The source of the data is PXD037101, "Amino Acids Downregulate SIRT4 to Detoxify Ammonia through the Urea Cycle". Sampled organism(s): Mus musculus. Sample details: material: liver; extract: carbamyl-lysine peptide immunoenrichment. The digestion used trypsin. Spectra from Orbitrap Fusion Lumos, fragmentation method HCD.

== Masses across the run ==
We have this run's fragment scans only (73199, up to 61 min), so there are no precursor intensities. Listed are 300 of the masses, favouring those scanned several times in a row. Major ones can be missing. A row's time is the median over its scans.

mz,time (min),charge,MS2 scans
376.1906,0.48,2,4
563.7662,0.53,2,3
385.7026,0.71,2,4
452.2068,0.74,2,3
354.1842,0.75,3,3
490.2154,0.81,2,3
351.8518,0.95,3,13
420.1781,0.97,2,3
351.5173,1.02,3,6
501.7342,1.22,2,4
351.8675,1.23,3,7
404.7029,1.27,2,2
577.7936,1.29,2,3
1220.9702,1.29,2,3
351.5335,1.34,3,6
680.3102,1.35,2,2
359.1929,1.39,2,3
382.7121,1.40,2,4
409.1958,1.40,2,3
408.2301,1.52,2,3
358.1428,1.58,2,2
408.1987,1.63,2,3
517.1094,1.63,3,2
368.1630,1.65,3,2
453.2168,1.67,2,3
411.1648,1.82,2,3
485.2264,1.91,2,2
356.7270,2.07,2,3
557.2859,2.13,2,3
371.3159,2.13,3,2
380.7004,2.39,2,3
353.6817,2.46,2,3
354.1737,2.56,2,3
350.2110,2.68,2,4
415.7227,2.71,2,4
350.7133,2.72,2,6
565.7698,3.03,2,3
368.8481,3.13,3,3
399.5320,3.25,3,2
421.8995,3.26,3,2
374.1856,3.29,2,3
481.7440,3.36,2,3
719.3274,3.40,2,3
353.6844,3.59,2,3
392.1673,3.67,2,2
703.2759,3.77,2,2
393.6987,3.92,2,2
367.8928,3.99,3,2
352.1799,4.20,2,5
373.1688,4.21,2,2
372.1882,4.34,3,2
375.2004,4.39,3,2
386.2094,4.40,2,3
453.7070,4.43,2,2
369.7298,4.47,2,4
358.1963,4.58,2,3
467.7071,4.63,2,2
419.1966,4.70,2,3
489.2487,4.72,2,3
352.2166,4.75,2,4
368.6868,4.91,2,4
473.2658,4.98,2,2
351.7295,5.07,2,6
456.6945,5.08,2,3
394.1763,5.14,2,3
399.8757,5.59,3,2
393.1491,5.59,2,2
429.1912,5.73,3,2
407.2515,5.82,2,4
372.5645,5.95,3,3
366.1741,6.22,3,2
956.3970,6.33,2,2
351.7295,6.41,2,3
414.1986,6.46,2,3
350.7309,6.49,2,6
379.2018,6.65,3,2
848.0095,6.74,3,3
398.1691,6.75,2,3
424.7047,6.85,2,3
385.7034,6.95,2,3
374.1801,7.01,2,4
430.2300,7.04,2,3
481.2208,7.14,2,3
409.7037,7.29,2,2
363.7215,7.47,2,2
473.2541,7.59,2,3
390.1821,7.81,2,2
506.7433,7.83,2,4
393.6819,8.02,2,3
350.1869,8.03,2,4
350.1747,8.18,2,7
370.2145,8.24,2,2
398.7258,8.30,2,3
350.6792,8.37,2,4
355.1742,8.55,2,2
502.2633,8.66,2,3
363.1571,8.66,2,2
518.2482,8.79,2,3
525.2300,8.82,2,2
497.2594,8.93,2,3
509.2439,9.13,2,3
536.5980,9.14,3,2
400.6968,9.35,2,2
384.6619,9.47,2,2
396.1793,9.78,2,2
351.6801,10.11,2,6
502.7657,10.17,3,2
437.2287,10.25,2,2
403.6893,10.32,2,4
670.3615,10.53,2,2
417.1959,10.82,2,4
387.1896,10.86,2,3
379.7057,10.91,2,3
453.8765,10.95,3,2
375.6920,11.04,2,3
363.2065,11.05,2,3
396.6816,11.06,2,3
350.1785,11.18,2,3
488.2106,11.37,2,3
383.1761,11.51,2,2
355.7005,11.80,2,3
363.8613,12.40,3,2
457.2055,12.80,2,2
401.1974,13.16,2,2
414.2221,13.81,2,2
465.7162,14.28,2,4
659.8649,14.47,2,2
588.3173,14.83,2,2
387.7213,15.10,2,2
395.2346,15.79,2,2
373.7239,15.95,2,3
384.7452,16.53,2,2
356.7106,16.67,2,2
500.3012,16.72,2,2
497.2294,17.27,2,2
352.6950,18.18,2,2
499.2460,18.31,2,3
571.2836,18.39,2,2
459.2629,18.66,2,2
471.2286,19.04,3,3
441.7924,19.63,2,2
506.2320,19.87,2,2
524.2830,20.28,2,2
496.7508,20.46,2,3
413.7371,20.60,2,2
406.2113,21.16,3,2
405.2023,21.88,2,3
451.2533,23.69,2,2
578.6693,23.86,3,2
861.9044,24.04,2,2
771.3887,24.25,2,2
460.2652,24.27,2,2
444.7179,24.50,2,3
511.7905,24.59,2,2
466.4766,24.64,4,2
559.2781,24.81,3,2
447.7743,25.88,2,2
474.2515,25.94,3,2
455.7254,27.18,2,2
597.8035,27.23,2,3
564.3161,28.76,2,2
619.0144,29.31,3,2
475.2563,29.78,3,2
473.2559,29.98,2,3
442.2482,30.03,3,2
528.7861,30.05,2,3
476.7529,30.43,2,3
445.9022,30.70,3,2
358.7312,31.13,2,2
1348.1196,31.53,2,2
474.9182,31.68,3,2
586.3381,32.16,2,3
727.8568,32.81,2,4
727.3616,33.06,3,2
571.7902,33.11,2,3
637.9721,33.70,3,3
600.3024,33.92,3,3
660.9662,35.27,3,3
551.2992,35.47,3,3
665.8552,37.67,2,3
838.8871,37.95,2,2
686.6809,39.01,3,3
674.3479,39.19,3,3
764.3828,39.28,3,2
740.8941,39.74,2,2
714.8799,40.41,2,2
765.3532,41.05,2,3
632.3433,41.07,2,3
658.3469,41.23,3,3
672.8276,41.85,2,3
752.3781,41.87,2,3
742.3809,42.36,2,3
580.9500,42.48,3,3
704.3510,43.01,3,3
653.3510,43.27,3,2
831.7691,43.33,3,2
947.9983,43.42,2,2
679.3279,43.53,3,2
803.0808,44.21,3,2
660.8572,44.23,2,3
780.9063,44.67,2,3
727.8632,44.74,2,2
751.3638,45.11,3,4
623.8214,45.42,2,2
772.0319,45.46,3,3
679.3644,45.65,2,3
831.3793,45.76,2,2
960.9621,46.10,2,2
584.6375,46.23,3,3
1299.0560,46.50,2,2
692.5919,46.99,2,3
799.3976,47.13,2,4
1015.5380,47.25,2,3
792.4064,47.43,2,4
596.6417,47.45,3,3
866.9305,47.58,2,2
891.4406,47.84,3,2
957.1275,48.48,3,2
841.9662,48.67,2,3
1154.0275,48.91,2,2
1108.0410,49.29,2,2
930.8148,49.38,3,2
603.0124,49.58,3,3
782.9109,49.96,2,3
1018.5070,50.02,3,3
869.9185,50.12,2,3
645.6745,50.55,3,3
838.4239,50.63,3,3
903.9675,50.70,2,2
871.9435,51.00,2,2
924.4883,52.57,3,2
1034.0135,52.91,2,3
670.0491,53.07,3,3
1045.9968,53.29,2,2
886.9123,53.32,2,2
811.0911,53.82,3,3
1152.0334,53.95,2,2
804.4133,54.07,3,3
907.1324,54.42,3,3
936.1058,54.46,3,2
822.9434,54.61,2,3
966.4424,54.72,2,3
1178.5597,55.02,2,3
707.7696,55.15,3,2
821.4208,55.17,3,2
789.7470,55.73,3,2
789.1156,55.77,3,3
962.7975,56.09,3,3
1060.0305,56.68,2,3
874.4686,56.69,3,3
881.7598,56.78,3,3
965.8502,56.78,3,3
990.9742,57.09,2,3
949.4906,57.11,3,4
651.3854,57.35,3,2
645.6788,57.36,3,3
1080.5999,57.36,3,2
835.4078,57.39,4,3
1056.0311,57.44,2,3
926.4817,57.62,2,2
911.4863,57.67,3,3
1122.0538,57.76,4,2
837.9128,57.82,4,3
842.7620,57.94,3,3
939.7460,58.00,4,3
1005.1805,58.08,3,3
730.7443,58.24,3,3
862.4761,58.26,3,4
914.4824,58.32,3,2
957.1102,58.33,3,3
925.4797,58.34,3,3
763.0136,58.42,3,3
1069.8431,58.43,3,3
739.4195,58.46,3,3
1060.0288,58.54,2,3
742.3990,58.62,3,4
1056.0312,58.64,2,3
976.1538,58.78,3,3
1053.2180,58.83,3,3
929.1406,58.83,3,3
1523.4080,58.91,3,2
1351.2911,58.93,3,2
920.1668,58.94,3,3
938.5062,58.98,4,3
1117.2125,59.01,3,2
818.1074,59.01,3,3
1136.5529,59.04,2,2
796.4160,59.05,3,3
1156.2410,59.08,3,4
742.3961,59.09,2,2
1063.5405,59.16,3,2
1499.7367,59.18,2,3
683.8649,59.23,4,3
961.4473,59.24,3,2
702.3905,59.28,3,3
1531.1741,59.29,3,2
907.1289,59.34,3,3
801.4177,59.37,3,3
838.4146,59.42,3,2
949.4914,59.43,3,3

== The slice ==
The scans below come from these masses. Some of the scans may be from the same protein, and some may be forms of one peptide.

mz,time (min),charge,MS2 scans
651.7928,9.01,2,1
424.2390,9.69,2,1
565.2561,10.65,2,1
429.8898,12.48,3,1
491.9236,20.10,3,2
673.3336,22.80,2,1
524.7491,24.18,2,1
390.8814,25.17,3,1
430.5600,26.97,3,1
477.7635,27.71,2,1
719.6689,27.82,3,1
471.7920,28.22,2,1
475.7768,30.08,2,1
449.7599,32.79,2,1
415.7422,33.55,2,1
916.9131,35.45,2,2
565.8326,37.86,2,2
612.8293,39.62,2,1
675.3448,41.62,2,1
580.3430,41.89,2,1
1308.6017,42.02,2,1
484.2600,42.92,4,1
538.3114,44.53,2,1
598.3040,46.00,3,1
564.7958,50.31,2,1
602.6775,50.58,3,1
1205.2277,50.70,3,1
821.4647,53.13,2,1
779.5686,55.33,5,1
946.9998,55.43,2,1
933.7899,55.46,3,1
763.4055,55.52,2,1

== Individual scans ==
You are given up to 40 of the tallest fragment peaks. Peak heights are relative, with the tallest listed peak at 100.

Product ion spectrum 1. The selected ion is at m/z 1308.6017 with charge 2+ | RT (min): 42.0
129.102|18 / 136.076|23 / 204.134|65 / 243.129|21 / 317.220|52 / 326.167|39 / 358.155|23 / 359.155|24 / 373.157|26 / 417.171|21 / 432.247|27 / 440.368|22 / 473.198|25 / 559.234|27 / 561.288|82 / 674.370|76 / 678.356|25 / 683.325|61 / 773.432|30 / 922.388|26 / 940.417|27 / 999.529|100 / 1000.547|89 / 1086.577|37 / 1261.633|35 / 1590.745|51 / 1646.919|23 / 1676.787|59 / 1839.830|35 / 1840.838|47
Best candidate: SMTAGESLYSSQNSSSPEVIEDIGK
Estimated confidence: fairly confident
Protein: Immunity-related GTPase family M protein 3 (Igtp, Q9DCE9)
Fragment matches: y9 at 999.529, y5 at 561.288, y6 at 674.370, y2 at 204.134, internal-PEVIED at 683.325, y16 at 1676.787, y3 at 317.220, y17 13C at 1840.838, y10 at 1086.577, y17 at 1839.830, y7 at 773.432, b9 at 940.417, y4 at 432.247, b4-H2O at 373.157, b9-H2O at 922.388, internal-TAGE at 359.155, immonium Y at 136.076, internal-SSQN at 417.171, y1-H2O at 129.102

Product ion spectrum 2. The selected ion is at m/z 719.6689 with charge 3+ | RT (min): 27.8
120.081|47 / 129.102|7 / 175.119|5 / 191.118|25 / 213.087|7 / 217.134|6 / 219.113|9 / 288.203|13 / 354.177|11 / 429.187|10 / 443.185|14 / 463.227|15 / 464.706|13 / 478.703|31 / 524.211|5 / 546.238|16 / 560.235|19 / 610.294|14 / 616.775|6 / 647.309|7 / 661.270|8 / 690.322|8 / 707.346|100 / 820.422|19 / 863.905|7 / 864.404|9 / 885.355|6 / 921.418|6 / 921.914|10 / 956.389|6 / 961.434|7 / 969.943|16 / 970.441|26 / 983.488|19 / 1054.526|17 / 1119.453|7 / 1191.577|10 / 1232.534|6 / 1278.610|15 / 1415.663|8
Best candidate: FAPDSSHHSHAYLPFSGGSR
Estimated confidence: confident
Protein: Cytochrome P450 4A14 (Cyp4a14, O35728)
Fragment matches: y7 at 707.346, immonium F at 120.081, y18^2 13C at 970.441, a2 at 191.118, y8 at 820.422, y9 at 983.488, y10 at 1054.526, y18^2 at 969.943, y5 at 463.227, y12 at 1278.610, y6 at 610.294, y7^2 at 354.177, y11 at 1191.577, y17^2 13C at 921.914, b2 at 219.113, y16^2 13C at 864.404, y7-NH3 at 690.322, y13 at 1415.663, internal-PDSSHH at 661.270, y16^2 at 863.905, internal-PD at 213.087, y18-NH3^2 at 961.434, y17^2 at 921.418, internal-PDSSH at 524.211, y1 at 175.119

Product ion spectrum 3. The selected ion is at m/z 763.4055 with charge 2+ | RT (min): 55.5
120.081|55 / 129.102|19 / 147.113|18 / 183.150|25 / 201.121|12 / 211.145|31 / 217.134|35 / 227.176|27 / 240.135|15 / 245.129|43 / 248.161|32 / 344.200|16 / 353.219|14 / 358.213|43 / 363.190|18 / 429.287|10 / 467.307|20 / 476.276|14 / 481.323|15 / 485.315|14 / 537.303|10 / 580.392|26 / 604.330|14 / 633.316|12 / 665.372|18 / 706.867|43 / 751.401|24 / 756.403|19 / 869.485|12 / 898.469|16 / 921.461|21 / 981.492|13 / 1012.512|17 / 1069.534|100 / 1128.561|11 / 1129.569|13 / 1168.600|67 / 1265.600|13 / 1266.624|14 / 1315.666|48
Best candidate: LPFVGNFFQIDTK
Estimated confidence: confident
Protein: Cytochrome P450 2J5 (Cyp2j5, O54749)
Fragment matches: y9 at 1069.534, y10 at 1168.600, immonium F at 120.081, y11 at 1315.666, y12^2 at 706.867, internal-PF at 245.129, b3 at 358.213, internal-PF-CO at 217.134, y2 at 248.161, b2 at 211.145, a2 at 183.150, y6 at 751.401, y1-H2O at 129.102, y3 at 363.190, y1 at 147.113, y8 at 1012.512, y7 at 898.469, internal-PFV at 344.200, y4 at 476.276, y5 at 604.330

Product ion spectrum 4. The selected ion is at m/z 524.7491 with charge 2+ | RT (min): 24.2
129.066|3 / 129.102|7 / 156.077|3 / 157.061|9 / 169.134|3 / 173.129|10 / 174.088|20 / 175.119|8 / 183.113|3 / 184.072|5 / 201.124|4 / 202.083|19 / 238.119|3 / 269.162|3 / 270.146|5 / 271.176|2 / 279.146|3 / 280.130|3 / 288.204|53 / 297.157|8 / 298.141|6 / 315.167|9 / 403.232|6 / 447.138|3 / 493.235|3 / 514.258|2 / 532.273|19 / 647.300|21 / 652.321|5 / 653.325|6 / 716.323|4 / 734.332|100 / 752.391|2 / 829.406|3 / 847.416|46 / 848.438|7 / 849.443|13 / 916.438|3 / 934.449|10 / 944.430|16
Best candidate: NSLSDEDLR
Estimated confidence: confident
Protein: Cytochrome P450 4A14 (Cyp4a14, O35728)
Fragment matches: y6 at 734.332, y2 at 288.204, y7 at 847.416, y5 at 647.300, a2 at 174.088, b2 at 202.083, y4 at 532.273, y8 at 934.449, internal-SL-CO at 173.129, b3 at 315.167, b3-H2O at 297.157, y1 at 175.119, y3 at 403.232, b3-NH3 at 298.141, b2-H2O at 184.072, y6-H2O at 716.323, internal-SL at 201.124, internal-SDED at 447.138, y8-H2O at 916.438, internal-SL-H2O at 183.113, y7-H2O at 829.406, y2-NH3 at 271.176, y4-H2O at 514.258

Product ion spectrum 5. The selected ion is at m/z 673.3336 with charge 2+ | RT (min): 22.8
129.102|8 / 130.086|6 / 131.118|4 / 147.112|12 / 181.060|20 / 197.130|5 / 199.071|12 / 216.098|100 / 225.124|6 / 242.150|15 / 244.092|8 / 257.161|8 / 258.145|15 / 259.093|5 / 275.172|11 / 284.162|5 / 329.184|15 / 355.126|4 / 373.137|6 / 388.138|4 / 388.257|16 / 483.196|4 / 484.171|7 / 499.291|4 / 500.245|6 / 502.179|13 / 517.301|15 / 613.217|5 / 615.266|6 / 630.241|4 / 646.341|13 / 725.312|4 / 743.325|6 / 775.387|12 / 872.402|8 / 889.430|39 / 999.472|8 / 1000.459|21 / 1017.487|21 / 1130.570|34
Best candidate: SQLQNEEELQK
Estimated confidence: confident
Protein: Cytochrome P450 4A14 (Cyp4a14, O35728)
Fragment matches: b2 at 216.098, y7 at 889.430, y9 at 1130.570, y8 at 1017.487, y8-NH3 at 1000.459, y3 at 388.257, y2-NH3 at 258.145, internal-QL at 242.150, b3 at 329.184, y4 at 517.301, y5 at 646.341, internal-NEEE at 502.179, b2-NH3 at 199.071, y6 at 775.387, y1 at 147.112, y2 at 275.172, y1-H2O at 129.102, y7-NH3 at 872.402, y2-H2O at 257.161, y8-H2O at 999.472, internal-NE at 244.092, internal-NEE at 373.137, y8-H2O^2 at 500.245, y1-NH3 at 130.086, internal-EE at 259.093, y4-H2O at 499.291, internal-EEE at 388.138, internal-NEE-H2O at 355.126

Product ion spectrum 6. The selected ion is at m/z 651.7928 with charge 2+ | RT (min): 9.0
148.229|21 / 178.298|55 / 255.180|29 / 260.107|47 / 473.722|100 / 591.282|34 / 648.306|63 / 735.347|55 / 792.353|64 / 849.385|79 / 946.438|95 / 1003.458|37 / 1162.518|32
Best candidate: GGAGGGPGGSGGGSSQR
Estimated confidence: fairly confident
Protein: Phosphofurin acidic cluster sorting protein 1 (Pacs1, Q8K212)
Fragment matches: y11^2 at 473.722, y11 at 946.438, y10 at 849.385, y9 at 792.353, y7 at 648.306, y8 at 735.347, y12 at 1003.458, y6 at 591.282

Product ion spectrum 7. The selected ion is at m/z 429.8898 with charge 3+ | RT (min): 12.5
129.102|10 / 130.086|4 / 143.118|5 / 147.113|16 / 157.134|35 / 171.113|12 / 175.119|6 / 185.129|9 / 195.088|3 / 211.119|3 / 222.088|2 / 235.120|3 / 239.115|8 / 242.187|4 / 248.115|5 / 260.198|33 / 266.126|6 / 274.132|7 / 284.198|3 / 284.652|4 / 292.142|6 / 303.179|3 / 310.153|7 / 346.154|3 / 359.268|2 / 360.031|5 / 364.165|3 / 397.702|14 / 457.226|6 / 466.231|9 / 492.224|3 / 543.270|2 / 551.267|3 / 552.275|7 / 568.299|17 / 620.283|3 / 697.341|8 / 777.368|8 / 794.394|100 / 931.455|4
Best candidate: ALATHPEHQQR
Estimated confidence: confident
Protein: Cytochrome P450 4A14 (Cyp4a14, O35728)
Fragment matches: y6 at 794.394, a2 at 157.134, y4 at 568.299, y6^2 at 397.702, y7^2 at 466.231, b2 at 185.129, y5 at 697.341, internal-TH at 239.115, y6-NH3 at 777.368, internal-ATH at 310.153, y9^2 at 552.275, y7-H2O^2 at 457.226, internal-ATH-H2O at 292.142, internal-HQ at 266.126, y1 at 175.119, y7 at 931.455, y4^2 at 284.652, internal-HPE at 364.165, internal-HP at 235.120, y2 at 303.179, y4-NH3 at 551.267, internal-HPE-H2O at 346.154, internal-TH-CO at 211.119, internal-PEHQ at 492.224, internal-PEHQQ at 620.283, y9-H2O^2 at 543.270

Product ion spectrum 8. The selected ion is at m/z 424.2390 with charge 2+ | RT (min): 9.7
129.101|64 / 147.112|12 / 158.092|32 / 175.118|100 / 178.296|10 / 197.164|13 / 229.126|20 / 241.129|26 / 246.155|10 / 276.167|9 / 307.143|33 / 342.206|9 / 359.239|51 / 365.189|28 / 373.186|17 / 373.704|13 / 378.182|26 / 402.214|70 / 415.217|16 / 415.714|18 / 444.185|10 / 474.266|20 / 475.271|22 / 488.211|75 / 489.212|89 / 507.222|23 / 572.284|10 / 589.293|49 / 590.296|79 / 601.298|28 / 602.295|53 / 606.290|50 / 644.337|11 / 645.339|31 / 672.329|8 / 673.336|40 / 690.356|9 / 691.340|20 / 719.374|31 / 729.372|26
Best candidate: KIVEAC[Carbamidomethyl]K
Estimated confidence: confident
Protein: Ubiquitin-like-conjugating enzyme ATG3 (Atg3, Q9CPX6)
Fragment matches: y4-H2O at 489.212, y1-H2O at 129.101, y5 at 606.290, y2 at 307.143, y6 at 719.374, y3 at 378.182, y4 at 507.222, y1 at 147.112
Likely co-fragmented peptide: TRDDLAR, charge 2, m/z 423.73; its peaks: y1 at 175.118, y2 at 246.155, y3 at 359.239, y4 at 474.266, b4 at 488.211, y5 at 589.293, b6 at 672.329

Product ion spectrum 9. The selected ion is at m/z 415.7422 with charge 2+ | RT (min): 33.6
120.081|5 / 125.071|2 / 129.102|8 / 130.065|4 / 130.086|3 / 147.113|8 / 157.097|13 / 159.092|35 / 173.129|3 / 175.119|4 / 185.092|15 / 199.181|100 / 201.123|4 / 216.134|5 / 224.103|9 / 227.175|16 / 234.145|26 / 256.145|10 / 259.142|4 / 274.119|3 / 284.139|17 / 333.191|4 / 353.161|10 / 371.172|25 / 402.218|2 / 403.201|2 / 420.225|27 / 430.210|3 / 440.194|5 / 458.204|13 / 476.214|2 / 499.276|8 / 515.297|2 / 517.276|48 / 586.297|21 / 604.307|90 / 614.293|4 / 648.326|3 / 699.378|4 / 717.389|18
Best candidate: LISPWSK
Estimated confidence: confident
Protein: Immunity-related GTPase family M protein 3 (Igtp, Q9DCE9)
Fragment matches: a2 at 199.181, y5 at 604.307, y4 at 517.276, immonium W at 159.092, y3 at 420.225, y2 at 234.145, internal-SPW at 371.172, y5-H2O at 586.297, y6 at 717.389, internal-PW at 284.139, b2 at 227.175, internal-SP at 185.092, internal-SP-CO at 157.097, internal-SPWS at 458.204, internal-PW-CO at 256.145, internal-SPW-H2O at 353.161, y1 at 147.113, y1-H2O at 129.102, y2-H2O at 216.134, y6-H2O at 699.378, y4^2 at 259.142, internal-IS at 201.123, y1-NH3 at 130.086, internal-WS at 274.119, internal-IS-CO at 173.129, y3-NH3 at 403.201

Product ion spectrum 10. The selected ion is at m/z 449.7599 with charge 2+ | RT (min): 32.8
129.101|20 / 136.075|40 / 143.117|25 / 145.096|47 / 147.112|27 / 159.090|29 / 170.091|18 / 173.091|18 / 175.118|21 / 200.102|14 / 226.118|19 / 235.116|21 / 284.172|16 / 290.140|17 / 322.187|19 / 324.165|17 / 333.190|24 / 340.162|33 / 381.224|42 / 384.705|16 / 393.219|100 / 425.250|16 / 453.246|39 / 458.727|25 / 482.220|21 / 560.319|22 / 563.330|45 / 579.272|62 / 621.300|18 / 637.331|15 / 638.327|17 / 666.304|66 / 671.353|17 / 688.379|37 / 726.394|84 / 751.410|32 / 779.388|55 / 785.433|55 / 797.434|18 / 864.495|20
Best candidate: LPQNIWK
Estimated confidence: confident
Protein: Immunity-related GTPase family M protein 3 (Igtp, Q9DCE9)
Fragment matches: y6^2 at 393.219, y6 at 785.433, b4 at 453.246, y5 at 688.379, internal-PQN at 340.162, immonium W at 159.090, y1 at 147.112, y2 at 333.190, y4 at 560.319, y1-H2O at 129.101, y5-NH3 at 671.353, y6-NH3^2 at 384.705, a4 at 425.250
Likely co-fragmented peptide: NMSVHLSPC[Carbamidomethyl]FR, charge 3, m/z 449.88; its peaks: y1 at 175.118, y2 at 322.187, y3 at 482.220, y4 at 579.272, y5 at 666.304, y6 at 779.388

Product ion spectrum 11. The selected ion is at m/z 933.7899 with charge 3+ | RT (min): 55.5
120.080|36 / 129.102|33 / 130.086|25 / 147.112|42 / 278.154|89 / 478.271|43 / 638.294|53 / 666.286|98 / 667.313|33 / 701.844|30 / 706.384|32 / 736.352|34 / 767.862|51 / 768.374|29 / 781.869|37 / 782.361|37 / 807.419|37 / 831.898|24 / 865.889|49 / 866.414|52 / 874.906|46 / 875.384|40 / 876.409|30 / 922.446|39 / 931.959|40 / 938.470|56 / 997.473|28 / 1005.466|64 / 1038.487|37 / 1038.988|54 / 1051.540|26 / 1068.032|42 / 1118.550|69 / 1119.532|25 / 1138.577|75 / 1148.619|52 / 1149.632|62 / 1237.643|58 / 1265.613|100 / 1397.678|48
Best candidate: LDGQDHPLEIFHC[Carbamidomethyl]VSLMTLDTVMK
Estimated confidence: confident
Protein: Cytochrome P450 4A14 (Cyp4a14, O35728)
Fragment matches: b11 at 1265.613, b6 at 666.286, y2 at 278.154, y10 at 1138.577, b10 at 1118.550, b9 at 1005.466, y11 at 1237.643, y8 at 938.470, b18-NH3^2 at 1038.988, y13^2 at 767.862, b15-H2O^2 at 865.889, y12 at 1397.678, b15^2 at 874.906, y4 at 478.271, y1 at 147.112, b16-H2O^2 at 922.446, b18-H2O^2 at 1038.487, b13^2 at 781.869, y7 at 807.419, immonium F at 120.080, y1-H2O at 129.102, y6 at 706.384, b8 at 876.409, b12^2 at 701.844, y9 at 1051.540, y1-NH3 at 130.086

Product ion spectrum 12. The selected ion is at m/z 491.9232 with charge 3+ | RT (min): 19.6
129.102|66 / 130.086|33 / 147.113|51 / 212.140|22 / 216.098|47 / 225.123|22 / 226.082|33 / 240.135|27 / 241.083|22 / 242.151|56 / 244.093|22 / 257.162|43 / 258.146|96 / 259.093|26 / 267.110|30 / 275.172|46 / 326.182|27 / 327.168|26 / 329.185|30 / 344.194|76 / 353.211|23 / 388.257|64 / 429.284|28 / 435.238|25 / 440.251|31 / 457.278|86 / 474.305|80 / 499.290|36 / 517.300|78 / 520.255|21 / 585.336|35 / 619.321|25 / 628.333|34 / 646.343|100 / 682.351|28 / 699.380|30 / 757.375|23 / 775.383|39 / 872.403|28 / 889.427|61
Against scan 5, this peptide measures about 128.10 Da heavier. Shared peaks include that scan's y1, y2, y3, y4, y5, y6 and y7. Shifted by that mass: that scan's b2 to 344.194 (b3 here), b3 to 457.278 (b4 here).
Best candidate: KSQLQNEEELQK
Estimated confidence: confident
Protein: Cytochrome P450 4A14 (Cyp4a14, O35728)
Fragment matches: y5 at 646.343, y2-NH3 at 258.146, b4 at 457.278, y4 at 517.300, b3 at 344.194, y1-H2O at 129.102, y3 at 388.257, y7 at 889.427, internal-QL at 242.151, y1 at 147.113, internal-SQ at 216.098, y2 at 275.172, y2-H2O at 257.162, y6 at 775.383, y4-H2O at 499.290, b5 at 585.336, y5-H2O at 628.333, internal-NE-H2O at 226.082, y1-NH3 at 130.086, b4-NH3 at 440.251, internal-SQL at 329.185, b6 at 699.380, a4 at 429.284, b6-NH3 at 682.351, y7-NH3 at 872.403, b3-H2O at 326.182, b3-NH3 at 327.168, internal-EE at 259.093, y6-H2O at 757.375, internal-EE-H2O at 241.083, internal-NE at 244.093

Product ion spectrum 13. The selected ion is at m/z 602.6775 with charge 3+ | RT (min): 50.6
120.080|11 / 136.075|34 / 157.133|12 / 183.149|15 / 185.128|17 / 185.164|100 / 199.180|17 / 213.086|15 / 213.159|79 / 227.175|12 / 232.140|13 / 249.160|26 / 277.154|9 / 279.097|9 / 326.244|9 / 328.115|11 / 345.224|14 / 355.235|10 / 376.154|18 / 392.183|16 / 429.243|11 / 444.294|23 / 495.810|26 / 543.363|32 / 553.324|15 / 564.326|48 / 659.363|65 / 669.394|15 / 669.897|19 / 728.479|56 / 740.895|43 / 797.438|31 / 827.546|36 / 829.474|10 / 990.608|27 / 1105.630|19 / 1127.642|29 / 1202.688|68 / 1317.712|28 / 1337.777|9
Best candidate: VLLYDPDYVK[Carbamidomethyl]VVLGR
Estimated confidence: fairly confident
Protein: Cytochrome P450 4A14 (Cyp4a14, O35728)
Fragment matches: a2 at 185.164, b2 at 213.159, y10 at 1202.688, y11^2 at 659.363, y6 at 728.479, y12^2 at 740.895, y7 at 827.546, immonium Y at 136.075, y5 at 543.363, y13^2 at 797.438, y11 at 1317.712, y8 at 990.608, y8^2 at 495.810, internal-LY-CO at 249.160, y4 at 444.294, y9 at 1105.630, internal-YDP at 376.154, internal-LL-CO at 199.180, internal-LYD at 392.183, internal-DP at 213.086, y9^2 at 553.324, y3 at 345.224, y2 at 232.140, internal-LL at 227.175, internal-DPD at 328.115, internal-YD at 279.097, b3 at 326.244, internal-LY at 277.154

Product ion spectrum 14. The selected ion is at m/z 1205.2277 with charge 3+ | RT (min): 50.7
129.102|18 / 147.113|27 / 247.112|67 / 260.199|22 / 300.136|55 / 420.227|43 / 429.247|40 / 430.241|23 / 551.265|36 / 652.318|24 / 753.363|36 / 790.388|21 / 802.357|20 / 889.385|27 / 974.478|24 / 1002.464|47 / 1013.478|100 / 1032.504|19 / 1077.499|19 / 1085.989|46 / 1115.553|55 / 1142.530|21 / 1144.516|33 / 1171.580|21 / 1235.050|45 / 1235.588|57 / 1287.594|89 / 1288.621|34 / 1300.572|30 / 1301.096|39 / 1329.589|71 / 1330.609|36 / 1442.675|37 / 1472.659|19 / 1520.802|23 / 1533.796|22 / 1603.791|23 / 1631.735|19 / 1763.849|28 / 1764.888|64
Best candidate: C[Carbamidomethyl]REEVQSILGDGTSVTWDHLGQMPYTTMC[Carbamidomethyl]IK as its M+1 isotope
Estimated confidence: confident
Protein: Cytochrome P450 4A14 (Cyp4a14, O35728)
Fragment matches: y8 at 1013.478, b11 at 1287.594, y11 at 1329.589, b9 at 1115.553, b8 at 1002.464, b19^2 at 1085.989, y3 at 420.227, y12 at 1442.675, y4 at 551.265, y6 at 753.363, y9 at 1144.516, b23^2 at 1300.572, b7 at 889.385, y1 at 147.113, y5 at 652.318, y2 at 260.199, b20^2 at 1142.530, y13^2 at 790.388, b6 at 802.357, b26-NH3^2 at 1472.659, b19-NH3^2 at 1077.499, y1-H2O at 129.102

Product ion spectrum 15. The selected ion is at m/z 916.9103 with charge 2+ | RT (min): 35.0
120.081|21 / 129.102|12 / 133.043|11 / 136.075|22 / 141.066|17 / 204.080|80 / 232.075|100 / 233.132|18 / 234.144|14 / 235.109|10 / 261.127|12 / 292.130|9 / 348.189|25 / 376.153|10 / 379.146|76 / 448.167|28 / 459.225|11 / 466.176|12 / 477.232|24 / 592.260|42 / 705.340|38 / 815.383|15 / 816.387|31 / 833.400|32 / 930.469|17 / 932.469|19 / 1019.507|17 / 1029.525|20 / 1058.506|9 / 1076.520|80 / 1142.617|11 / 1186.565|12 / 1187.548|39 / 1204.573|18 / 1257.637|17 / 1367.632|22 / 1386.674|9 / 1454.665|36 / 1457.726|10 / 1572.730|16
Best candidate: C[Carbamidomethyl]AFSYQGSVQLDENSK
Estimated confidence: confident
Protein: Cytochrome P450 4A14 (Cyp4a14, O35728)
Fragment matches: b2 at 232.075, a2 at 204.080, y10 at 1076.520, b3 at 379.146, y5 at 592.260, y11-NH3 at 1187.548, y6 at 705.340, y13 at 1454.665, y7 at 833.400, y7-NH3 at 816.387, b4-H2O at 448.167, y3 at 348.189, y4 at 477.232, y12 at 1367.632, immonium Y at 136.075, immonium F at 120.081, y8 at 932.469, y11 at 1204.573, y9 at 1019.507, y7-H2O at 815.383, y2 at 234.144, b4 at 466.176, y11-H2O at 1186.565, y1-H2O at 129.102, y4-H2O at 459.225, a1 at 133.043, internal-FS at 235.109, y10-H2O at 1058.506, internal-YQ at 292.130

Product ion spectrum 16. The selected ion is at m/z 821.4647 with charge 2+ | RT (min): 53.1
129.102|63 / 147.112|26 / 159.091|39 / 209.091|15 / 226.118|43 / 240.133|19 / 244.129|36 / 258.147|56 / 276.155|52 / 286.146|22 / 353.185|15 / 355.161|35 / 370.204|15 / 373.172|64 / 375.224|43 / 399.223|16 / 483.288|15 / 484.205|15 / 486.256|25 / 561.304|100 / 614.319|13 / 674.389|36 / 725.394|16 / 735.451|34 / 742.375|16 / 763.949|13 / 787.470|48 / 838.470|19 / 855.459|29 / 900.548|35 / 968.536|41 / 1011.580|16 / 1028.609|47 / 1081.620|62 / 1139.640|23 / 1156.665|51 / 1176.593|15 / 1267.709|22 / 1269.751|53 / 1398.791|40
Best candidate: DKELQQILIWVEK
Estimated confidence: confident
Protein: Cytochrome P450 4A14 (Cyp4a14, O35728)
Fragment matches: y4 at 561.304, b3 at 373.172, y1-H2O at 129.102, b9 at 1081.620, y2-H2O at 258.147, y10 at 1269.751, y2 at 276.155, y9 at 1156.665, y6 at 787.470, y8 at 1028.609, y3 at 375.224, b2-H2O at 226.118, b8 at 968.536, y11 at 1398.791, immonium W at 159.091, y5 at 674.389, b2 at 244.129, y7 at 900.548, b3-H2O at 355.161, b7 at 855.459, y1 at 147.112, b4 at 486.256, y9-NH3 at 1139.640, b10 at 1267.709, y8-NH3 at 1011.580, b6 at 742.375, internal-LQQI at 483.288, b5 at 614.319, y12^2 at 763.949

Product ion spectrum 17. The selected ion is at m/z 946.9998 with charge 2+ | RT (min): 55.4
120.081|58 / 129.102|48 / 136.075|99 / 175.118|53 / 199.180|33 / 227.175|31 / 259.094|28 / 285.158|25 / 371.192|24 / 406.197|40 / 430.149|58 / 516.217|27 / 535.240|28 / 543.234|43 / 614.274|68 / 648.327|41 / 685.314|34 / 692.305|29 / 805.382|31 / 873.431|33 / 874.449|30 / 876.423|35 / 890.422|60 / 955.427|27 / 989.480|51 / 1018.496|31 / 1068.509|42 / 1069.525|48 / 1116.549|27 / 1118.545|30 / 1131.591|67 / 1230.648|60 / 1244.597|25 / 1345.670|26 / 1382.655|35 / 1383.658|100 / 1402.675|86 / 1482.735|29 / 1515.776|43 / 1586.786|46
Best candidate: LINAVSNIIC[Carbamidomethyl]SVTFGER
Estimated confidence: fairly confident
Protein: Cytochrome P450 2J5 (Cyp2j5, O54749)
Fragment matches: immonium F at 120.081, y1 at 175.118, b14-NH3 at 1515.776, y9 at 1068.509, y11^2 at 648.327, a2 at 199.180, b2 at 227.175, y8 at 955.427

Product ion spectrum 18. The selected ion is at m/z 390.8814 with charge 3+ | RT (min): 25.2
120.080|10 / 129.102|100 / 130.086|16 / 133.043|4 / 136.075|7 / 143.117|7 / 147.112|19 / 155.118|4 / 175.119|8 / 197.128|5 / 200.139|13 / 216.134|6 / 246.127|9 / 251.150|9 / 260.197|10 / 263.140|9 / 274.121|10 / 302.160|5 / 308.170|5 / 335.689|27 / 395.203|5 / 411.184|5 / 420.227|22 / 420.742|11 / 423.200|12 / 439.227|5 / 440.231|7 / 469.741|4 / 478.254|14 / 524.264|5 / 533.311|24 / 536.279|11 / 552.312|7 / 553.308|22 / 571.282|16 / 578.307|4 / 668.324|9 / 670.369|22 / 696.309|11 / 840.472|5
Best candidate: SKN[Deamidated]GIHLC[Carbamidomethyl]LK
Estimated confidence: confident
Protein: Cytochrome P450 4A14 (Cyp4a14, O35728)
Fragment matches: y1-H2O at 129.102, y5^2 at 335.689, y4 at 533.311, y3 at 420.227, y5 at 670.369, y1 at 147.112, y1-NH3 at 130.086, y8^2 at 478.254, internal-N[Deamidated]GIH at 423.200, y7^2 at 420.742, y2 at 260.197, b2 at 216.134, y7 at 840.472, internal-IHLC[Carbamidomethyl] at 524.264, internal-GIH at 308.170, y8-NH3^2 at 469.741, immonium C(cam) at 133.043

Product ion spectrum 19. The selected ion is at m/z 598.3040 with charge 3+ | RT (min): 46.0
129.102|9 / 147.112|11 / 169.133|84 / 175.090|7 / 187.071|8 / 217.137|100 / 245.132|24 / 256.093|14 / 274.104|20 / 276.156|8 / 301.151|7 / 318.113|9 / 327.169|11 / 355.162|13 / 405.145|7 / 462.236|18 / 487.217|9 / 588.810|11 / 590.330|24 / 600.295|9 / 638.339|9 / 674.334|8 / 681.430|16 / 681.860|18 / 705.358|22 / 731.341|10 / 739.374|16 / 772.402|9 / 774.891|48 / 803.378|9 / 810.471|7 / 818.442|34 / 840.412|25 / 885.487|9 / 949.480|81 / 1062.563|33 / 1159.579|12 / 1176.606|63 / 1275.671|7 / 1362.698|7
Best candidate: IMADSVNIMLDKWEK
Estimated confidence: confident
Protein: Cytochrome P450 4A14 (Cyp4a14, O35728)
Fragment matches: a2 at 217.137, y7 at 949.480, y9 at 1176.606, y13^2 at 774.891, y6 at 818.442, y8 at 1062.563, y14^2 at 840.412, b2 at 245.132, y4 at 590.330, y5 at 705.358, internal-ADS at 274.104, y3 at 462.236, y11^2 at 681.860, y12^2 at 739.374, internal-ADS-H2O at 256.093, y9-NH3 at 1159.579, y9^2 at 588.810, y1 at 147.112, b7 at 731.341, y10^2 at 638.339, y1-H2O at 129.102, internal-MAD at 318.113, internal-AD at 187.071, y2 at 276.156, y10 at 1275.671, internal-SVN at 301.151, internal-MADS at 405.145, y11 at 1362.698

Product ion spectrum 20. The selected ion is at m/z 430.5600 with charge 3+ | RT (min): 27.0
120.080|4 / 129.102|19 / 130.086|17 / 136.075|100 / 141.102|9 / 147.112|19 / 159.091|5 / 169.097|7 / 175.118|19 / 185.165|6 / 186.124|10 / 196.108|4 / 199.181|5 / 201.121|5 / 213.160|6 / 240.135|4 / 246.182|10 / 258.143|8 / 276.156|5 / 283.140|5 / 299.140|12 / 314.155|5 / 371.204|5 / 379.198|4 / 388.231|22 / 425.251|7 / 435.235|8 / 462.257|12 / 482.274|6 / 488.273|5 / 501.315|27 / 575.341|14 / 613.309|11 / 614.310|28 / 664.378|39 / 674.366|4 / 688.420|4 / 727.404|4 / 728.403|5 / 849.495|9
Best candidate: YYNK[Carbamidomethyl]YINVR
Estimated confidence: fairly confident
Protein: ATP synthase F(0) complex subunit f, mitochondrial (Atp5mf, P56135)
Fragment matches: immonium Y at 136.075, y5 at 664.378, y4 at 501.315, y3 at 388.231, y1 at 175.118, a2 at 299.140, y6 at 849.495, y6^2 at 425.251, y7^2 at 482.274, y3-NH3 at 371.204

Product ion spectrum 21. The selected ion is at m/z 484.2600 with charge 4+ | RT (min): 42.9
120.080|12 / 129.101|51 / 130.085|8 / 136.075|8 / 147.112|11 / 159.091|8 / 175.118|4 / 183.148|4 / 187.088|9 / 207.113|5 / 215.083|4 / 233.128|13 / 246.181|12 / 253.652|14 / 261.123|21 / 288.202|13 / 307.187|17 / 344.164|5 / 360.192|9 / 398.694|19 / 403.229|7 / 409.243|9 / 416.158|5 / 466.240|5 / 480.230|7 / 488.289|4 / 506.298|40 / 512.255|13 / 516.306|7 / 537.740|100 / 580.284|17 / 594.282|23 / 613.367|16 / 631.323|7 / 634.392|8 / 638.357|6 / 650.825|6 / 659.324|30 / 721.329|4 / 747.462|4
Best candidate: M[Oxidation]LT[Dehydrated]PAFHYDILKPYVK
Estimated confidence: fairly confident
Protein: Cytochrome P450 4A14 (Cyp4a14, O35728) (or a close relative)
Fragment matches: b9^2 at 537.740, y1-H2O at 129.101, y4 at 506.298, b6 at 659.324, b10^2 at 594.282, b2 at 261.123, b7^2 at 398.694, y4^2 at 253.652, b5 at 512.255, a2 at 233.128, y2 at 246.181, immonium F at 120.080, y1 at 147.112, internal-PYV at 360.192, y3 at 409.243, y1-NH3 at 130.085, y5 at 634.392, immonium Y at 136.075, b8^2 at 480.230, a6 at 631.323, b11^2 at 650.825, y10^2 at 638.357, b3 at 344.164, internal-HYD at 416.158, y4-H2O at 488.289

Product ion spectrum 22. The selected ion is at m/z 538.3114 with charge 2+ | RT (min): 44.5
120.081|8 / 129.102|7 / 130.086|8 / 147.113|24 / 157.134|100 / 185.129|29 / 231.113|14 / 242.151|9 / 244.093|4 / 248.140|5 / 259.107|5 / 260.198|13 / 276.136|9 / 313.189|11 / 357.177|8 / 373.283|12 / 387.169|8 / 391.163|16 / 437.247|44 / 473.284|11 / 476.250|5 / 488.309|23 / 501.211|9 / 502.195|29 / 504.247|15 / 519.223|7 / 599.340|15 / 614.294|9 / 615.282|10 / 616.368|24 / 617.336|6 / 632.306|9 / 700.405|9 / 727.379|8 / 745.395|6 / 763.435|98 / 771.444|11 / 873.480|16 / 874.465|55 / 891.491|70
Best candidate: ALQFQDLIK
Estimated confidence: confident
Protein: Immunity-related GTPase family M protein 3 (Igtp, Q9DCE9)
Fragment matches: a2 at 157.134, y6 at 763.435, y7 at 891.491, y7-NH3 at 874.465, y7-H2O^2 at 437.247, b2 at 185.129, y1 at 147.113, y5 at 616.368, y4 at 488.309, internal-FQD at 391.163, y7-H2O at 873.480, y5-NH3 at 599.340, internal-FQDL at 504.247, y2 at 260.198, y3 at 373.283, b3 at 313.189, internal-LQ at 242.151, internal-QF at 276.136, y1-NH3 at 130.086, internal-QDL at 357.177, immonium F at 120.081, y1-H2O at 129.102, internal-QFQD at 519.223, internal-QF-CO at 248.140, internal-QD at 244.093

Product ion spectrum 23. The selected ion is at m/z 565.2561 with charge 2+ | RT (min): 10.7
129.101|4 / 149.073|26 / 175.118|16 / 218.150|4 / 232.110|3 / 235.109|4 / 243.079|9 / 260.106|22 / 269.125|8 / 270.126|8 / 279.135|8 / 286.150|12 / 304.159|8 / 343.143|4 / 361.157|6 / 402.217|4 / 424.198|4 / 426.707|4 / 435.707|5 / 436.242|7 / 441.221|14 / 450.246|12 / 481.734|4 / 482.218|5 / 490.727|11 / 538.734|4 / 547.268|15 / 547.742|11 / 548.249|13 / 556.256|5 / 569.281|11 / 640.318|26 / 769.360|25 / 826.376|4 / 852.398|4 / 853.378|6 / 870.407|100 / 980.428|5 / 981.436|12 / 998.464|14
Best candidate: MQTEAQHER
Estimated confidence: confident
Protein: Serine/threonine-protein kinase TAO3 (Taok3, Q8BYC6)
Fragment matches: y7 at 870.407, y5 at 640.318, y6 at 769.360, b2 at 260.106, y1 at 175.118, y8 at 998.464, y3 at 441.221, y2-H2O at 286.150, y8-NH3 at 981.436, y8-H2O^2 at 490.727, y4 at 569.281, b2-NH3 at 243.079, y2 at 304.159, b3 at 361.157, y7-NH3 at 853.378, y7^2 at 435.707, p-H2O^2 at 556.256, y7-H2O^2 at 426.707, y7-H2O at 852.398, b3-H2O at 343.143, y3-NH3 at 424.198, a2 at 232.110

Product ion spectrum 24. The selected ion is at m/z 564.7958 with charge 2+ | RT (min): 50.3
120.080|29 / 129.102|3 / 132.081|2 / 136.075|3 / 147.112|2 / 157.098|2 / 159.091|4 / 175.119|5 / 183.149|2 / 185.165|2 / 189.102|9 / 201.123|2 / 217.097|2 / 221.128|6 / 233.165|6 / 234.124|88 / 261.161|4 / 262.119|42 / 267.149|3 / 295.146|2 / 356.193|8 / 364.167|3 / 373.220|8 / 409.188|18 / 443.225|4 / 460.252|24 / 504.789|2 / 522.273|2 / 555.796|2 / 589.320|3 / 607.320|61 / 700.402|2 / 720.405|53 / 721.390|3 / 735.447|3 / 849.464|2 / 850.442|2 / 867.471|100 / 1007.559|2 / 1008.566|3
Best candidate: [Carbamidomethyl]-GFFLFSPTR
Estimated confidence: leaning
Protein: Cytochrome P450 4A14 (Cyp4a14, O35728), if the peptide is right
Fragment matches: y7 at 867.471, a2 at 234.124, y5 at 607.320, y6 at 720.405, b2 at 262.119, immonium F at 120.080, y4 at 460.252, b3 at 409.188, y3-NH3 at 356.193, y3 at 373.220, internal-FL-CO at 233.165, y1 at 175.119, y4-NH3 at 443.225, internal-FL at 261.161, internal-FF-CO at 267.149, internal-FF at 295.146, y7-NH3 at 850.442, b4 at 522.273, y7-H2O at 849.464, p-H2O^2 at 555.796

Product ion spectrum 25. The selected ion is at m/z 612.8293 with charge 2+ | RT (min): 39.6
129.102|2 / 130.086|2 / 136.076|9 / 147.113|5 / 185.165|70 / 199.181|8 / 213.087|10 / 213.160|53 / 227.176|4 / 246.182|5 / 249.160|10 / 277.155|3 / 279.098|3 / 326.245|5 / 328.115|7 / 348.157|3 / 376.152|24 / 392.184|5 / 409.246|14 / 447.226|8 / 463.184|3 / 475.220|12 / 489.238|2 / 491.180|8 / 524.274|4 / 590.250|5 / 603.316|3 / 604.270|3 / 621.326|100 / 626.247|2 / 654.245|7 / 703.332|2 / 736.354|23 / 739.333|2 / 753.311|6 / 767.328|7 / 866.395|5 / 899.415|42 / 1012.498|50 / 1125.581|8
Compared with scan 13, this peptide measures about 581.37 Da lighter. Shared peaks include that scan's b2 and b3. Moved by the same mass: scan 13's y6 to 147.113 (y1 here), y7 to 246.182 (y2 here), y8 to 409.246 (y3 here), y9 to 524.274 (y4 here), y10 to 621.326 (y5 here).
Best candidate: VLLYDPDYVK
Estimated confidence: confident
Protein: Cytochrome P450 4A14 (Cyp4a14, O35728)
Fragment matches: y5 at 621.326, a2 at 185.165, b2 at 213.160, y8 at 1012.498, y7 at 899.415, internal-YDP at 376.152, y6 at 736.354, y3 at 409.246, internal-PDYV at 475.220, internal-DP at 213.087, internal-LY-CO at 249.160, immonium Y at 136.076, internal-YDPD at 491.180, y9 at 1125.581, internal-LL-CO at 199.181, internal-DPD at 328.115, internal-LYD at 392.184, b3 at 326.245, y1 at 147.113, y2 at 246.182, y4 at 524.274, internal-LL at 227.176, internal-YD at 279.098, y5-H2O at 603.316, internal-LY at 277.155, y1-H2O at 129.102, y1-NH3 at 130.086, internal-LYDP at 489.238

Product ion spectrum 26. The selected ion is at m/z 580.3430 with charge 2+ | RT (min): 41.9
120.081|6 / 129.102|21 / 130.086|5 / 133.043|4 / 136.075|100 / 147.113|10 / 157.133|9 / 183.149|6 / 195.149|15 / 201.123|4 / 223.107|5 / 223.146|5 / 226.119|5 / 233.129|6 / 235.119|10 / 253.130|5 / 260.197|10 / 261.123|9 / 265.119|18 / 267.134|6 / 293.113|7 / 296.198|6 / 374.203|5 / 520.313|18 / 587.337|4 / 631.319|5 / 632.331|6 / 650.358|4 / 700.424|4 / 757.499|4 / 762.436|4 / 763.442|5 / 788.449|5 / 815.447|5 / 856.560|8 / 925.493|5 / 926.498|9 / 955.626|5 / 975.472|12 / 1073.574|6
Best candidate: no peptide assigned

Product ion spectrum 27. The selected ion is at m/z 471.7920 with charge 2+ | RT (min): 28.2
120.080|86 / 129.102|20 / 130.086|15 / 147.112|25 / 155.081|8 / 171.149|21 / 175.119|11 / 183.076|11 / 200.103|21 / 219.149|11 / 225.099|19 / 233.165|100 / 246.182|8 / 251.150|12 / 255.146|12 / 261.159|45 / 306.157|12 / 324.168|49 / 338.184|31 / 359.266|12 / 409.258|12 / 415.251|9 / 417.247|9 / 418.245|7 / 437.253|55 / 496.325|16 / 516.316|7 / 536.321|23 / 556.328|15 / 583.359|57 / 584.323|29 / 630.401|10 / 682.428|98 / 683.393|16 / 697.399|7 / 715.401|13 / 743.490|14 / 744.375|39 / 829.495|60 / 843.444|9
Best candidate: LFVSHIVK
Estimated confidence: confident
Protein: Cytochrome P450 2J5 (Cyp2j5, O54749)
Fragment matches: a2 at 233.165, y6 at 682.428, immonium F at 120.080, y7 at 829.495, y5 at 583.359, internal-VSHI at 437.253, internal-VSH at 324.168, b2 at 261.159, internal-SHI at 338.184, b5 at 584.323, y1 at 147.112, y1-H2O at 129.102, internal-SH at 225.099, y4 at 496.325, y1-NH3 at 130.086, a5 at 556.328, internal-HI at 251.150, internal-VSH-H2O at 306.157, y3 at 359.266, y7^2 at 415.251, y2 at 246.182, b6 at 697.399

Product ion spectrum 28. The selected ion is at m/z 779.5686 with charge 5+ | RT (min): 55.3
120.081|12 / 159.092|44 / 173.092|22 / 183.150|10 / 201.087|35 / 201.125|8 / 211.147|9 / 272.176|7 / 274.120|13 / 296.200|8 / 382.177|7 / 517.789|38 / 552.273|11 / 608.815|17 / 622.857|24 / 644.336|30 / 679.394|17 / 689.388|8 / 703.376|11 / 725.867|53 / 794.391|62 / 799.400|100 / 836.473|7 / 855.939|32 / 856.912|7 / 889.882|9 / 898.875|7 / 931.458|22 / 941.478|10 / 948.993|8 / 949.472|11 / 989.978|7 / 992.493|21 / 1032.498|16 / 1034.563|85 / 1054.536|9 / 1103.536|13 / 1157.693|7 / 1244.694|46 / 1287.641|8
Best candidate: AEVDTFMFEGHDTTASGISWIFYALATHPEHQQR as its M+1 isotope
Estimated confidence: fairly confident
Protein: Cytochrome P450 4A14 (Cyp4a14, O35728)
Fragment matches: y13^2 at 799.400, y6 at 794.391, y12^2 at 725.867, immonium W at 159.092, b2 at 201.087, y14^2 at 855.939, y11^2 at 644.336, a2 at 173.092, y7 at 931.458, y16^2 at 992.493, y10^2 at 608.815, y8 at 1032.498, internal-SW at 274.120, y9 at 1103.536, immonium F at 120.081, y9^2 at 552.273, b17-H2O^2 at 889.882, y15^2 at 948.993, internal-IS at 201.125, y11 at 1287.641, internal-FYA at 382.177, b17^2 at 898.875

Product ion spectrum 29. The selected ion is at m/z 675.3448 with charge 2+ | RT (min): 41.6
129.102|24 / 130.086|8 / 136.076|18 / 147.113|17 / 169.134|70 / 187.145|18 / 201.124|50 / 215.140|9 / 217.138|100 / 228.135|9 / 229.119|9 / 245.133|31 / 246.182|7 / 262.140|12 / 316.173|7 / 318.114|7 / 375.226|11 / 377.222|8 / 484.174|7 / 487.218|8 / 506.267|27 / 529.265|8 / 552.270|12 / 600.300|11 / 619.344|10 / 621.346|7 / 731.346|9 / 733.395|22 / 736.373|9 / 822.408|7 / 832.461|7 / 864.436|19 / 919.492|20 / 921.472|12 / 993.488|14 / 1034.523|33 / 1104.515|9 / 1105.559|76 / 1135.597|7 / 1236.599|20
Against scan 19, the neutral mass is about 443.22 Da lighter. Shared peaks include that scan's b2, b7 and y1. Shifted by that mass: scan 19's y5 to 262.140 (y2 here), y6 to 375.226 (y3 here), y7 to 506.267 (y4 here), y8 to 619.344 (y5 here), y9 to 733.395 (y6 here).
Best candidate: IMADSVNIMLDK
Estimated confidence: confident
Protein: Cytochrome P450 4A14 (Cyp4a14, O35728)
Fragment matches: a2 at 217.138, y10 at 1105.559, internal-LD-CO at 201.124, y9 at 1034.523, b2 at 245.133, y4 at 506.267, y1-H2O at 129.102, y6 at 733.395, y11 at 1236.599, y8 at 919.492, y1 at 147.113, y2 at 262.140, y3 at 375.226, y5 at 619.344, internal-LD at 229.119, b7 at 731.346, internal-NI at 228.135, y1-NH3 at 130.086, y7 at 832.461, b3 at 316.173, internal-MAD at 318.114

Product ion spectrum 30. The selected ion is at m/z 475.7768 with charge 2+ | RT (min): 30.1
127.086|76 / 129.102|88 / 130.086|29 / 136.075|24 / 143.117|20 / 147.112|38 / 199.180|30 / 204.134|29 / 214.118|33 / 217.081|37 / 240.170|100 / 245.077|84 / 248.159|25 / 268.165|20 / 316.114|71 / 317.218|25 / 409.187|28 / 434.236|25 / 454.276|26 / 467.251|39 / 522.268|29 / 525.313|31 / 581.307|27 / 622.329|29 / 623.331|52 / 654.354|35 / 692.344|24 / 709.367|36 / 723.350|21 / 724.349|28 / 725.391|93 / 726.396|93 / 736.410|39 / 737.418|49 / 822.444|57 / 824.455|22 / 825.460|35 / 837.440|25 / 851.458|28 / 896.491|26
Best candidate: KLQFWTK
Estimated confidence: confident
Protein: Carboxylic ester hydrolase (Ces2g, E9PV38)
Fragment matches: y1-H2O at 129.102, y6 at 822.444, y1 at 147.112, y5 at 709.367, y1-NH3 at 130.086, y4 at 581.307, y2 at 248.159, y3 at 434.236, y5-NH3 at 692.344

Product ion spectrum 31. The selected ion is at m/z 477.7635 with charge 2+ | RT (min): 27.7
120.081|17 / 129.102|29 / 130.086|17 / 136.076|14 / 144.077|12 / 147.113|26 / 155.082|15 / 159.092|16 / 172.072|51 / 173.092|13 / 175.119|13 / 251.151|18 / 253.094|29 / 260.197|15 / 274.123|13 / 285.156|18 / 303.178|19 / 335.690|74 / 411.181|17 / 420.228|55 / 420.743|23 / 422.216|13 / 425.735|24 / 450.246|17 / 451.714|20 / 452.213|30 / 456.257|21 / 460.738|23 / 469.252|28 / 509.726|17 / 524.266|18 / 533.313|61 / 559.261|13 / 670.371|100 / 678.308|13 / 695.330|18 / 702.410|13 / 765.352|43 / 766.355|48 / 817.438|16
Against scan 18, this peptide measures about 216.11 Da lighter. The peaks in common include scan 18's y1, y2, y3, y4, y5, y5^2 and y7^2.
Best candidate: NGIHLC[Carbamidomethyl]LK
Estimated confidence: confident
Protein: Cytochrome P450 4A14 (Cyp4a14, O35728)
Fragment matches: y5 at 670.371, y5^2 at 335.690, y4 at 533.313, y3 at 420.228, b2 at 172.072, y1-H2O at 129.102, p-NH3^2 at 469.252, y1 at 147.113, y7^2 at 420.743, internal-IH at 251.151, b6 at 695.330, internal-IHLC[Carbamidomethyl] at 524.266, b3 at 285.156, y1-NH3 at 130.086, internal-HLC[Carbamidomethyl] at 411.181, y2 at 260.197, b4 at 422.216, b6-NH3 at 678.308, internal-LC[Carbamidomethyl] at 274.123, a2 at 144.077

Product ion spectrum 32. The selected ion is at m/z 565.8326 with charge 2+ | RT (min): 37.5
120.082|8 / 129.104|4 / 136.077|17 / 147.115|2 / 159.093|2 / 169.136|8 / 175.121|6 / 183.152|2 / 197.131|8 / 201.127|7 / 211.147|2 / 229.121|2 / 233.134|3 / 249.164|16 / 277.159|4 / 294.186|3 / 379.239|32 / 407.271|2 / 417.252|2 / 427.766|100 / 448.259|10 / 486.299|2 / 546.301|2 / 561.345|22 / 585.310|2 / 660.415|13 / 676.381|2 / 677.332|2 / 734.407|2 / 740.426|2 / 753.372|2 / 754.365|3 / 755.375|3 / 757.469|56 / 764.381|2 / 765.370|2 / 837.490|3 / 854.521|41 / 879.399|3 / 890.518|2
Best candidate: LYPPVISVSR
Estimated confidence: confident
Protein: Cytochrome P450 4A14 (Cyp4a14, O35728)
Fragment matches: y8^2 at 427.766, y7 at 757.469, y8 at 854.521, y7^2 at 379.239, y5 at 561.345, immonium Y at 136.077, a2 at 249.164, y6 at 660.415, y4 at 448.259, internal-PV at 197.131, internal-PV-CO at 169.136, internal-IS at 201.127, y1 at 175.121, b2 at 277.159, internal-PPV at 294.186, y8-NH3 at 837.490, internal-PPVI at 407.271

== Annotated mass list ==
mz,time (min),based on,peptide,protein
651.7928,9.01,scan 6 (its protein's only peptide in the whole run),GGAGGGPGGSGGGSSQR,Pacs1 (rests on one peptide)
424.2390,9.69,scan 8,KIVEAC[Carbamidomethyl]K,Atg3
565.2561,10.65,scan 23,MQTEAQHER,Taok3
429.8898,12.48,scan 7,ALATHPEHQQR,Cyp4a14
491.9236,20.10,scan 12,KSQLQNEEELQK,Cyp4a14
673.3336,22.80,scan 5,SQLQNEEELQK,Cyp4a14
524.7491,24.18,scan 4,NSLSDEDLR,Cyp4a14
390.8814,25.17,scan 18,SKN[Deamidated]GIHLC[Carbamidomethyl]LK,Cyp4a14
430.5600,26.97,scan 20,YYNK[Carbamidomethyl]YINVR,Atp5mf
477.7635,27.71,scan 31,NGIHLC[Carbamidomethyl]LK,Cyp4a14
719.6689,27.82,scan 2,FAPDSSHHSHAYLPFSGGSR,Cyp4a14
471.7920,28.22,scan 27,LFVSHIVK,Cyp2j5
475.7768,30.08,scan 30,KLQFWTK,Ces2g
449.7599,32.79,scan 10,LPQNIWK,Igtp
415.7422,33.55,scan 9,LISPWSK,Igtp
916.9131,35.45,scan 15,C[Carbamidomethyl]AFSYQGSVQLDENSK,Cyp4a14
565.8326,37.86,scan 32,LYPPVISVSR,Cyp4a14
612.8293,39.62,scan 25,VLLYDPDYVK,Cyp4a14
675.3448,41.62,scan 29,IMADSVNIMLDK,Cyp4a14
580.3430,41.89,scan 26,unlabelled,-
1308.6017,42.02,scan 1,SMTAGESLYSSQNSSSPEVIEDIGK,Igtp
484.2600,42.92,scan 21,M[Oxidation]LT[Dehydrated]PAFHYDILKPYVK,Cyp4a14 (or a close relative)
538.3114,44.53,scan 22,ALQFQDLIK,Igtp
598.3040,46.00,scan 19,IMADSVNIMLDKWEK,Cyp4a14
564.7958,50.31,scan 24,[Carbamidomethyl]-GFFLFSPTR (uncertain),"Cyp4a14, if the peptide is right"
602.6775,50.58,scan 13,VLLYDPDYVK[Carbamidomethyl]VVLGR,Cyp4a14
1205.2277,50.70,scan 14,C[Carbamidomethyl]REEVQSILGDGTSVTWDHLGQMPYTTMC[Carbamidomethyl]IK as its M+1 isotope,Cyp4a14
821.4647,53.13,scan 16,DKELQQILIWVEK,Cyp4a14
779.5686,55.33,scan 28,AEVDTFMFEGHDTTASGISWIFYALATHPEHQQR as its M+1 isotope,Cyp4a14
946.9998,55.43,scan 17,LINAVSNIIC[Carbamidomethyl]SVTFGER,Cyp2j5
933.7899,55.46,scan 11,LDGQDHPLEIFHC[Carbamidomethyl]VSLMTLDTVMK,Cyp4a14
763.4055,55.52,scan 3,LPFVGNFFQIDTK,Cyp2j5

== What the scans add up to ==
- Scans 1, 9, 10 and 22: 4 peptides of Immunity-related GTPase family M protein 3 (Igtp, Q9DCE9). These scans cover residues 7-13, 28-59 and 345-353 of its 423 residues.
- Scans 2, 4, 5, 7, 11, 12, 13, 14, 15, 16, 18, 19, 21, 25, 28, 29, 31 and 32: 18 peptides of Cytochrome P450 4A14 (Cyp4a14, O35728). These scans cover residues 66-78, 94-108, 142-212, 268-279, 301-374, 379-388, 433-452 and 495-504 of its 507 residues. 1 of the peptides could also come from a close relative. Scan 24 may belong here too.
- Scans 3, 17 and 27: 3 peptides of Cytochrome P450 2J5 (Cyp2j5, O54749). These scans cover residues 50-62, 184-200 and 256-263 of its 501 residues.